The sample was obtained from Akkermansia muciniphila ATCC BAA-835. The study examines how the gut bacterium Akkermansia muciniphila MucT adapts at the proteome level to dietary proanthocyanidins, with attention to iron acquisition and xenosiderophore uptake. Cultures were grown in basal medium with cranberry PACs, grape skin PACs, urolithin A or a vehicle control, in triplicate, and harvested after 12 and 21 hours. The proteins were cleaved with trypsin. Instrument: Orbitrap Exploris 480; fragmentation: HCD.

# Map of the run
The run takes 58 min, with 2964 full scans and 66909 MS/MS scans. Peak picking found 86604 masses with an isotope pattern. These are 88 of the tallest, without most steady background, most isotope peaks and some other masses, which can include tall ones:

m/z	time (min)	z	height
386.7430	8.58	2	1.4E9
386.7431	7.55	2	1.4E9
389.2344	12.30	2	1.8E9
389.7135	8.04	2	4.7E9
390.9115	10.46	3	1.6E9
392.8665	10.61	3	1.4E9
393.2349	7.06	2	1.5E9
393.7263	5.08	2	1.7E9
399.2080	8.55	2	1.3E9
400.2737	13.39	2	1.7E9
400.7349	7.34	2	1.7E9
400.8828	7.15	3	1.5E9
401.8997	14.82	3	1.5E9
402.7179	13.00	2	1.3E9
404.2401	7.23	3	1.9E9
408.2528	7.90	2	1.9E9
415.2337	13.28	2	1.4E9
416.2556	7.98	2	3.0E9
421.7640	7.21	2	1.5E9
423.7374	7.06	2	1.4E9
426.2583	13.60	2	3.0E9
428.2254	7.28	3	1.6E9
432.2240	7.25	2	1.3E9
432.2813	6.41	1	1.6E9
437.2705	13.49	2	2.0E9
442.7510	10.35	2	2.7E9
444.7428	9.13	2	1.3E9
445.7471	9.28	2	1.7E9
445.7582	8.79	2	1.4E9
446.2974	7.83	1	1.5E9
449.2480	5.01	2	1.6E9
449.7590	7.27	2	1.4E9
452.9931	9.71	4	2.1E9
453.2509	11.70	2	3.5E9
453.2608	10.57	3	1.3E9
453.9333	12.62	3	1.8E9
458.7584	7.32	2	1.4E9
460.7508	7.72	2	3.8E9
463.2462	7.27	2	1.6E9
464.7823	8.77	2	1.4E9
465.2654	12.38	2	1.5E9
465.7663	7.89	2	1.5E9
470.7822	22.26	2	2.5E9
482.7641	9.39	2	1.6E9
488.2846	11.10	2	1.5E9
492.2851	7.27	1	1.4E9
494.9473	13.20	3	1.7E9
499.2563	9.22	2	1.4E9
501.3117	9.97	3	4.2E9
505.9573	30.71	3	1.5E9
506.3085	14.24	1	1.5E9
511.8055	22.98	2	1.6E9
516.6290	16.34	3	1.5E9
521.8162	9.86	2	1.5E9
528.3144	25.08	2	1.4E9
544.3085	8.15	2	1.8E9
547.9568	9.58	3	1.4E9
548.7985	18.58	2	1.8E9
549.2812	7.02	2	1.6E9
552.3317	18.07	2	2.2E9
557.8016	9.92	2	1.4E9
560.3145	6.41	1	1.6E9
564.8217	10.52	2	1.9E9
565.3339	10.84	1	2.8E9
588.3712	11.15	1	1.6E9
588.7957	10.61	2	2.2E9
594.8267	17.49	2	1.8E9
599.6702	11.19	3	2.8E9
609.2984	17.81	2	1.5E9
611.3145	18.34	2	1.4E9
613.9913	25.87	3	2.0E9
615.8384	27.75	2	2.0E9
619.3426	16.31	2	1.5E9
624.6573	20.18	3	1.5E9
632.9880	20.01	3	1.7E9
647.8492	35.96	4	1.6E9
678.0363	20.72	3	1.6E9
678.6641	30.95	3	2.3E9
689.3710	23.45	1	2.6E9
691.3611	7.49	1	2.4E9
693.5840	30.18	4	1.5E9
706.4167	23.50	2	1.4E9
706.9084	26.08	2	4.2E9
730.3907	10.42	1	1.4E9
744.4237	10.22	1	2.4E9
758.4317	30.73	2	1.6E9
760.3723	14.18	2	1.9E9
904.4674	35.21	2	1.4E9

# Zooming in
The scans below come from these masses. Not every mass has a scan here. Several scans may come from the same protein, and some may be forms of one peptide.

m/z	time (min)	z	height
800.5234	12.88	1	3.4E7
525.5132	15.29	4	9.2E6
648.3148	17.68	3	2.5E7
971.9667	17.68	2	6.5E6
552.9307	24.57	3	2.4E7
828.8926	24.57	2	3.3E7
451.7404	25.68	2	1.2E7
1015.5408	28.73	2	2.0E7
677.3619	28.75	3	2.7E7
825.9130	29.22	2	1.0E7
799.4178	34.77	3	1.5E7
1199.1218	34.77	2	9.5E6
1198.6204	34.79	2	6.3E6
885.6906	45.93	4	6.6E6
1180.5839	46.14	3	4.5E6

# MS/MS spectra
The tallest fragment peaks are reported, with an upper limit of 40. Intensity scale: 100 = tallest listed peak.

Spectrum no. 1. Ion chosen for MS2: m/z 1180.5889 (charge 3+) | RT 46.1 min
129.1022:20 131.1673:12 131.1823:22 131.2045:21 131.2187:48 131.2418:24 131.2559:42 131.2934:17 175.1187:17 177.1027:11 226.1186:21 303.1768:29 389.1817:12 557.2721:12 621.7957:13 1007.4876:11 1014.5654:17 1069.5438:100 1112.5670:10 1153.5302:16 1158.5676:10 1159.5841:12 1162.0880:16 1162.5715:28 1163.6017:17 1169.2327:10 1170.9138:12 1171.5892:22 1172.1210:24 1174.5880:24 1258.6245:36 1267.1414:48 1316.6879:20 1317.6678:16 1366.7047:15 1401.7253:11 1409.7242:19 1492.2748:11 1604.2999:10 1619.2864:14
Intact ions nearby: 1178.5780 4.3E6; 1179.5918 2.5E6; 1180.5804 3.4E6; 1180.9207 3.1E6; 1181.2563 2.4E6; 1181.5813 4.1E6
Peptide: GFEPQYSVVPIPGTSPARWVEEFYRQSEQR
Confidence: low
Protein: Disulfide bond chaperones of the HSP33 family-like protein (Amuc_1025, B2UQW6), if the peptide is right
Explained peaks:
175.12,y1
177.10,a2
303.18,y2
389.18,PQY internal
557.27,y8++
621.80,y9++
1007.49,b9
1069.54,y27+++
1153.53,y19-NH3++
1174.59,precursor-H2O+++
1258.62,y21-NH3++
1267.14,y21++
1316.69,y22++
1409.72,y24++
1619.29,b28++

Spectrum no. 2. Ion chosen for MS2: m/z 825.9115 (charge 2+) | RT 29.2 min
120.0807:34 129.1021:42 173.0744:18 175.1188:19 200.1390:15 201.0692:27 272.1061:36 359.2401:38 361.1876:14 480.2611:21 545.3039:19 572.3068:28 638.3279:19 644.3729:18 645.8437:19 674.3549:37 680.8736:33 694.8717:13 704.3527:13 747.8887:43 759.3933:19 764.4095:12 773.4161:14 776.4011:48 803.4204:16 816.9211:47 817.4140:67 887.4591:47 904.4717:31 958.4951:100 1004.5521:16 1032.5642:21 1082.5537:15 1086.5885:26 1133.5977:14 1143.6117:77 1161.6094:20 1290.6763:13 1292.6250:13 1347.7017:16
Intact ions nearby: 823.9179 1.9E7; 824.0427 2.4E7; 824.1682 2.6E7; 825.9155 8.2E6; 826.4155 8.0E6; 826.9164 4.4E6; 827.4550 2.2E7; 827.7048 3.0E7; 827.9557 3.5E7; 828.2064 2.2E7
Peptide: [+26.0157]-CAAIYRVTKENLED
Confidence: moderate
Protein: Disulfide bond chaperones of the HSP33 family-like protein (Amuc_1025, B2UQW6), if the peptide is right
Explained peaks:
173.07,a2
201.07,b2
272.11,b3
572.31,b10-H2O++
638.33,b11++
694.87,b12++
704.35,b6
759.39,b13++
803.42,b7
904.47,b8
1032.56,b9
1161.61,b10

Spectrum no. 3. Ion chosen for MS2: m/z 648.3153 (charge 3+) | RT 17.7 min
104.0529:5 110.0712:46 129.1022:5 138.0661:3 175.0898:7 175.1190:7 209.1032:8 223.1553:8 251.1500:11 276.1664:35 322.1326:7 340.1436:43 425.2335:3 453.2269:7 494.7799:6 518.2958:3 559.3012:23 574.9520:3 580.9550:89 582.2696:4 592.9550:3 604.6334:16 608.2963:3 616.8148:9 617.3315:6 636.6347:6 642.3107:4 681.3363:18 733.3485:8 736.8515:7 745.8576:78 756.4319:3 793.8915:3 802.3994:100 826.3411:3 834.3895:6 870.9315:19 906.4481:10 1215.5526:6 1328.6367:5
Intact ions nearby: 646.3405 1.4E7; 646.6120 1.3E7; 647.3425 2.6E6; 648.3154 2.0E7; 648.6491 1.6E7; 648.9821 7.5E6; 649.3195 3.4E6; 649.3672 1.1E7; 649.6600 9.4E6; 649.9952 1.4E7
Peptide: MAHLEEDENTRVLETR
Confidence: very high
Protein: Disulfide bond chaperones of the HSP33 family-like protein (Amuc_1025, B2UQW6)
Explained peaks:
104.05,imm. M
110.07,imm. H
175.09,a2
175.12,y1
209.10,AH internal
223.16,HL-CO internal
251.15,HL internal
276.17,y2
322.13,b3-H2O
340.14,b3
425.23,a4
453.23,b4
494.78,y8++
518.30,y4
559.30,y9++
580.96,y14+++
582.27,b5
604.63,y15+++
608.30,y10-NH3++
616.81,y10++
642.31,precursor-H2O+++
681.34,y11++
736.85,y12-H2O++
745.86,y12++
756.43,y6-NH3
793.89,y13-NH3++
802.40,y13++
826.34,b7
834.39,b14++
870.93,y14++
906.45,y15++

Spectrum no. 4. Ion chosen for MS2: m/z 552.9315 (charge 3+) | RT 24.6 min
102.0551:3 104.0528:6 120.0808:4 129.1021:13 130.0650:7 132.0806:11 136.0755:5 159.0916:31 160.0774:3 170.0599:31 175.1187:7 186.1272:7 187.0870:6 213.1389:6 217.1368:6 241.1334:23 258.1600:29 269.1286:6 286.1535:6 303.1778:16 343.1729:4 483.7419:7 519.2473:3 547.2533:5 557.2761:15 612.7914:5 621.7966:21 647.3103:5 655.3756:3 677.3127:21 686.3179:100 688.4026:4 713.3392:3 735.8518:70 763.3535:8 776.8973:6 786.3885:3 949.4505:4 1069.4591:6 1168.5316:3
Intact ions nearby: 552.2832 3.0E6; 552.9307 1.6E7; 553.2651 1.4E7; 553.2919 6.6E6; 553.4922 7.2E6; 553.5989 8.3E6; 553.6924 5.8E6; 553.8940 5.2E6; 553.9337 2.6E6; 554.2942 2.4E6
Peptide: WVEEFYRQSEQR
Confidence: very high
Protein: Disulfide bond chaperones of the HSP33 family-like protein (Amuc_1025, B2UQW6)
Explained peaks:
102.06,imm. E
120.08,imm. F
136.08,imm. Y
159.09,imm. W
175.12,y1
258.16,a2
286.15,b2
303.18,y2
483.74,y7++
519.25,y4
547.25,precursor-NH3+++
557.28,y8++
612.79,y9-H2O++
621.80,y9++
647.31,y5
677.31,y10-H2O++
686.32,y10++
735.85,y11++
786.39,y6-NH3
949.45,y7-NH3

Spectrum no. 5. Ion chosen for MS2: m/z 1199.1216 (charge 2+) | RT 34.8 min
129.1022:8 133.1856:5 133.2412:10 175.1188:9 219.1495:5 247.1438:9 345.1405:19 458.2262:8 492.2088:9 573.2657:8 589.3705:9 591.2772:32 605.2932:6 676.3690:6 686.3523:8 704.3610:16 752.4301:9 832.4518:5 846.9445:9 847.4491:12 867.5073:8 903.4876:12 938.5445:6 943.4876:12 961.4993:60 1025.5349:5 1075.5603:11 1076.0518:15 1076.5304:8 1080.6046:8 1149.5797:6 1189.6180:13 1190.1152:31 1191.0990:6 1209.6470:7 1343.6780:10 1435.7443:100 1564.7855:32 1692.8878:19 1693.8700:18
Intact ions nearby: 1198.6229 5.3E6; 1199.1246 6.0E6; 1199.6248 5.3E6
Peptide: VFTQDIKEPEENTLYSTLLR at M+1
Confidence: very high
Protein: Disulfide bond chaperones of the HSP33 family-like protein (Amuc_1025, B2UQW6)
Explained peaks:
175.12,y1
219.15,a2
247.14,b2
345.14,TQD internal
458.23,TQDI internal
492.21,FTQD internal
573.27,b5-H2O
589.37,y5
591.28,b5
676.37,a6
686.35,b6-H2O
704.36,b6
752.43,y6
832.45,b7
846.94,y14++
847.45,y14++ 13C
903.49,y15++
943.49,b8-H2O
961.50,b8
1075.56,y18++
1080.60,y9
1189.62,precursor-H2O++
1190.12,precursor-NH3++
1209.65,y10
1435.74,y12
1564.79,y13
1692.89,y14

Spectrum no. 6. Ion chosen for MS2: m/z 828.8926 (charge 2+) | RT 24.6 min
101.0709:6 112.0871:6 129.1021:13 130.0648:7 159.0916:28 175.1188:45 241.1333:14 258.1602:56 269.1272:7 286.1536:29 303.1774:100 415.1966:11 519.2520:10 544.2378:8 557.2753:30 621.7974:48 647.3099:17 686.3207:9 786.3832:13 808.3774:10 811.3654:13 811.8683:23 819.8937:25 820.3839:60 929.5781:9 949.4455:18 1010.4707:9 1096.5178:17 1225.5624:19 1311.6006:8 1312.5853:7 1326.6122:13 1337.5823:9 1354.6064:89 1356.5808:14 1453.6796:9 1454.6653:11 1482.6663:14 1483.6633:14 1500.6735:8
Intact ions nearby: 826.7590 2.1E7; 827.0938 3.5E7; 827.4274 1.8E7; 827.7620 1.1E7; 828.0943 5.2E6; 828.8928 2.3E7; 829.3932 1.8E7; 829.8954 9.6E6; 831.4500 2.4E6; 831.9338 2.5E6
Same neutral mass as scan 4, in a different charge state and at about the same time. The peaks in common include that scan's b2, y1, y2, y4, y5, y8++, y9++ and y10++.
Peptide: WVEEFYRQSEQR
Confidence: very high
Protein: Disulfide bond chaperones of the HSP33 family-like protein (Amuc_1025, B2UQW6)
Explained peaks:
101.07,imm. Q
112.09,imm. R-NH3
159.09,imm. W
175.12,y1
258.16,a2
286.15,b2
303.18,y2
415.20,b3
519.25,y4
544.24,b4
557.28,y8++
621.80,y9++
647.31,y5
686.32,y10++
786.38,y6-NH3
819.89,precursor-H2O++
820.38,precursor-NH3++
949.45,y7-NH3
1010.47,b7
1096.52,y8-NH3
1225.56,b9
1326.61,a10
1337.58,b10-NH3
1354.61,b10
1453.68,y11-NH3
1454.67,a11
1482.67,b11
1483.66,b11 13C

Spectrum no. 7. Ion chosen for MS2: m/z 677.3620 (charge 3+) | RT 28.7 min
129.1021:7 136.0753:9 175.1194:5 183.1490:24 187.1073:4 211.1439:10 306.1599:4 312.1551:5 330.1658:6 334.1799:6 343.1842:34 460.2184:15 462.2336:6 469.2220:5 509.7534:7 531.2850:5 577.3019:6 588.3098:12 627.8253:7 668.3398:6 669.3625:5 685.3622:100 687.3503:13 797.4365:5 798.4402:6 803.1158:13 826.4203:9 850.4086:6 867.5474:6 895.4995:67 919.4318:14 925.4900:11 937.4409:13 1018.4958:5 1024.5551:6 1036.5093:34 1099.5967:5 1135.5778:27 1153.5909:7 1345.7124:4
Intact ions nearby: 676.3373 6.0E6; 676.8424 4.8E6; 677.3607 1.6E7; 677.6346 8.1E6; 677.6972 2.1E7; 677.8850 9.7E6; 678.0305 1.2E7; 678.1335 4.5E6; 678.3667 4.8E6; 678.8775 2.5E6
Peptide: KGFEPQYSVVPIPGTSPAR
Confidence: very high
Protein: Disulfide bond chaperones of the HSP33 family-like protein (Amuc_1025, B2UQW6)
Explained peaks:
136.08,imm. Y
175.12,y1
183.15,PI-CO internal
187.11,SV internal
211.14,PI internal
334.18,y7-H2O++
343.18,y7++
460.22,b8-H2O++
462.23,b4
469.22,b8++
509.75,b9-H2O++
531.29,y5
588.31,y6
668.34,y7-NH3
685.36,y7
687.35,b6
798.44,y8
850.41,b7
895.50,y9
919.43,b8-H2O
937.44,b8
1018.50,b9-H2O
1036.51,b9
1135.58,b10
1345.71,b12

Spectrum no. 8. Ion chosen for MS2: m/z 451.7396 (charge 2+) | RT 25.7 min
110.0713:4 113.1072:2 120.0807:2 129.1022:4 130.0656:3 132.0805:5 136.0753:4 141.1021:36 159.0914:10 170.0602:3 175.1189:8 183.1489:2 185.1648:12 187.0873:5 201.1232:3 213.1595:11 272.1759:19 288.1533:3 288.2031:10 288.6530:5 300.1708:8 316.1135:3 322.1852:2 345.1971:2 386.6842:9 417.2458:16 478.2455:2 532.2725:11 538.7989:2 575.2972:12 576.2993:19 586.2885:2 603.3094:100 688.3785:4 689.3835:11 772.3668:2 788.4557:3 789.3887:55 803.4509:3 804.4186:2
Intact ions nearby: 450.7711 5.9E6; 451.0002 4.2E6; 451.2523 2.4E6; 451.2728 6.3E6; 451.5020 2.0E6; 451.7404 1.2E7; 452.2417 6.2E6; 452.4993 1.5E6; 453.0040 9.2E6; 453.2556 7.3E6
Peptide: IWADELR
Confidence: very high
Protein: Peptidase M42 family protein (Amuc_0537, B2UP05)
Explained peaks:
159.09,imm. W
175.12,y1
272.18,a2
288.20,y2
300.17,b2
316.11,ADE internal
386.68,y6-NH3++
417.25,y3
532.27,y4
586.29,y5-NH3
603.31,y5
772.37,y6-NH3
789.39,y6

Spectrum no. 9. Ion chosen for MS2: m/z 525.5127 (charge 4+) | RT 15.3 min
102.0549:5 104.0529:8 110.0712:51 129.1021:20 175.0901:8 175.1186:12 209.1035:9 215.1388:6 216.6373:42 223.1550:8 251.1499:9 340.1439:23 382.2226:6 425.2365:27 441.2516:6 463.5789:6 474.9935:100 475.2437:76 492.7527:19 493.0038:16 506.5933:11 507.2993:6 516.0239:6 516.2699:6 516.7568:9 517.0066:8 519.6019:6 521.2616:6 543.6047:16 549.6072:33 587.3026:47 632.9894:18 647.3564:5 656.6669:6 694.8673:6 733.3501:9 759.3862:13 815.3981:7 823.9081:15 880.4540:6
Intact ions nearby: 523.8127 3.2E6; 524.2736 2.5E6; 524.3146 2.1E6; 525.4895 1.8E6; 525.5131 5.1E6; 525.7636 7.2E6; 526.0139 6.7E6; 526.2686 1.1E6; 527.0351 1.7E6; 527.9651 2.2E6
Relative to scan 3, the neutral mass is about 156.10 Da heavier. Shared peaks include that scan's b3 and y1. Moved by the same mass, divided by the ion's charge: scan 3's y10++ to 694.87 (y11++ here), y11++ to 759.39 (y12++ here), y12++ to 823.91 (y13++ here), y13++ to 880.45 (y14++ here), y14+++ to 632.99 (y15+++ here).
Peptide: MAHLEEDENTRVLETRR
Confidence: very high
Protein: Disulfide bond chaperones of the HSP33 family-like protein (Amuc_1025, B2UQW6)
Explained peaks:
102.05,imm. E
104.05,imm. M
110.07,imm. H
175.09,a2
175.12,y1
209.10,AH internal
216.64,y3++
223.16,HL-CO internal
251.15,HL internal
340.14,b3
382.22,y9+++
425.24,y10+++
463.58,y11+++
474.99,y15++++
475.24,y15++++ 13C
492.75,y16++++
493.00,y16++++ 13C
506.59,y12+++
507.30,y8-NH3++
549.61,y13+++
587.30,y14+++
632.99,y15+++
656.67,y16+++
694.87,y11++
759.39,y12++
815.40,y13-NH3++
823.91,y13++
880.45,y14++

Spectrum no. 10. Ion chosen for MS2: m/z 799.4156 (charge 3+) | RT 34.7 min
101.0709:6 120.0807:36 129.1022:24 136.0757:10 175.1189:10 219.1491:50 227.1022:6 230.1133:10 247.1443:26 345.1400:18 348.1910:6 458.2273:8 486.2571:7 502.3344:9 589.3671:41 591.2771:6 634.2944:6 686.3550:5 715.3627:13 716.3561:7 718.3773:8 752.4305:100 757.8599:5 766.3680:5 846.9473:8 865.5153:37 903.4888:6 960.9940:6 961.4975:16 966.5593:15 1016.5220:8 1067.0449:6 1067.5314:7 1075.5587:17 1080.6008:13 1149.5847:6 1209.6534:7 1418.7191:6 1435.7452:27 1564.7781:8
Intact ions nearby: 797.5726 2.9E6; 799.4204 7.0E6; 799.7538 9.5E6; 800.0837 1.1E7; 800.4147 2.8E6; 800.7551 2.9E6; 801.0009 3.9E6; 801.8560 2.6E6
Peptide: VFTQDIKEPEENTLYSTLLR
Confidence: very high
Protein: Disulfide bond chaperones of the HSP33 family-like protein (Amuc_1025, B2UQW6)
Explained peaks:
101.07,imm. Q
120.08,imm. F
136.08,imm. Y
175.12,y1
219.15,a2
227.10,EP internal
230.11,TQ internal
247.14,b2
345.14,TQD internal
348.19,b3
458.23,TQDI internal
486.26,DIKE internal
502.33,y4
589.37,y5
591.28,b5
686.36,b6-H2O
718.38,y12++
752.43,y6
757.86,b13-NH3++
766.37,b13++
846.95,y14++
865.52,y7
903.49,y15++
960.99,y16++
961.50,b8
966.56,y8
1016.52,y17-NH3++
1067.04,y18-NH3++
1075.56,y18++
1080.60,y9
1209.65,y10
1418.72,y12-NH3
1435.75,y12
1564.78,y13

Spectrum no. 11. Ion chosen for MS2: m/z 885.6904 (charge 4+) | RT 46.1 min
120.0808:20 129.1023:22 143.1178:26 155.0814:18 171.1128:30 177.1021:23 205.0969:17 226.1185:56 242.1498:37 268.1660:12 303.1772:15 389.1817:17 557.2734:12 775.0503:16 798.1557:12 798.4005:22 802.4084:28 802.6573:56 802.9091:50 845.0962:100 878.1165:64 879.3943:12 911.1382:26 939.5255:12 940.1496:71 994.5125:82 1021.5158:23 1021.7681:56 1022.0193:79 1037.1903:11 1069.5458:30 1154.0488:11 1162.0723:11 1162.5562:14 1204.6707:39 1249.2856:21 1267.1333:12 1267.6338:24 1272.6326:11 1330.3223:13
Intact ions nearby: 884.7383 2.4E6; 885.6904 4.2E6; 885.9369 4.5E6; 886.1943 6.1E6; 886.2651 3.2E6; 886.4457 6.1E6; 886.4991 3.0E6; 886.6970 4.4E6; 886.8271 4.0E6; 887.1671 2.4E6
Peptide: GFEPQYSVVPIPGTSPARWVEEFYRQSEQR
Confidence: high
Protein: Disulfide bond chaperones of the HSP33 family-like protein (Amuc_1025, B2UQW6)
Explained peaks:
120.08,imm. F
155.08,PG internal
177.10,a2
205.10,b2
226.12,PQ internal
268.17,IPG internal
303.18,y2
389.18,PQY internal
557.27,y8++
775.05,y19+++
802.41,y27++++
802.66,y27++++ 13C
802.91,y27++++ 13C2
845.10,y21+++
878.12,y22+++
911.14,y23+++
940.15,y24+++
994.51,y25+++
1037.19,y26+++
1069.55,y27+++
1162.07,y19++
1267.13,y21++
1267.63,y21++ 13C

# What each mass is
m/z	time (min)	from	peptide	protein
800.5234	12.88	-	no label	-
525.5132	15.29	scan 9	MAHLEEDENTRVLETRR	Disulfide bond chaperones of the HSP33 family-like protein (B2UQW6)
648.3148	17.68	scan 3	MAHLEEDENTRVLETR	Disulfide bond chaperones of the HSP33 family-like protein (B2UQW6)
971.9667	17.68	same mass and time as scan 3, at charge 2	MAHLEEDENTRVLETR	Disulfide bond chaperones of the HSP33 family-like protein (B2UQW6)
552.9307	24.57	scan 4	WVEEFYRQSEQR	Disulfide bond chaperones of the HSP33 family-like protein (B2UQW6)
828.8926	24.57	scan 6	WVEEFYRQSEQR	Disulfide bond chaperones of the HSP33 family-like protein (B2UQW6)
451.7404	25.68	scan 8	IWADELR	Peptidase M42 family protein (B2UP05)
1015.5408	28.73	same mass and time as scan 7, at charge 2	KGFEPQYSVVPIPGTSPAR	Disulfide bond chaperones of the HSP33 family-like protein (B2UQW6)
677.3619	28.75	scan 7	KGFEPQYSVVPIPGTSPAR	Disulfide bond chaperones of the HSP33 family-like protein (B2UQW6)
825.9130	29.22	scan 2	[+26.0157]-CAAIYRVTKENLED (uncertain)	Disulfide bond chaperones of the HSP33 family-like protein (B2UQW6), if the peptide is right
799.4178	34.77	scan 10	VFTQDIKEPEENTLYSTLLR	Disulfide bond chaperones of the HSP33 family-like protein (B2UQW6)
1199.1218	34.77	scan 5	VFTQDIKEPEENTLYSTLLR at M+1	Disulfide bond chaperones of the HSP33 family-like protein (B2UQW6)
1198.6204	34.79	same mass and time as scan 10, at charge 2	VFTQDIKEPEENTLYSTLLR	Disulfide bond chaperones of the HSP33 family-like protein (B2UQW6)
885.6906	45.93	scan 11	GFEPQYSVVPIPGTSPARWVEEFYRQSEQR	Disulfide bond chaperones of the HSP33 family-like protein (B2UQW6)
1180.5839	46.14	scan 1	GFEPQYSVVPIPGTSPARWVEEFYRQSEQR (uncertain)	Disulfide bond chaperones of the HSP33 family-like protein (B2UQW6), if the peptide is right

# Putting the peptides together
- Scans 3, 4, 5, 6, 7, 9, 10 and 11: 6 peptides of Disulfide bond chaperones of the HSP33 family-like protein (Amuc_1025, B2UQW6). These scans cover residues 104-154 and 188-204 of its 257 residues. Scans 1 and 2 may belong here too.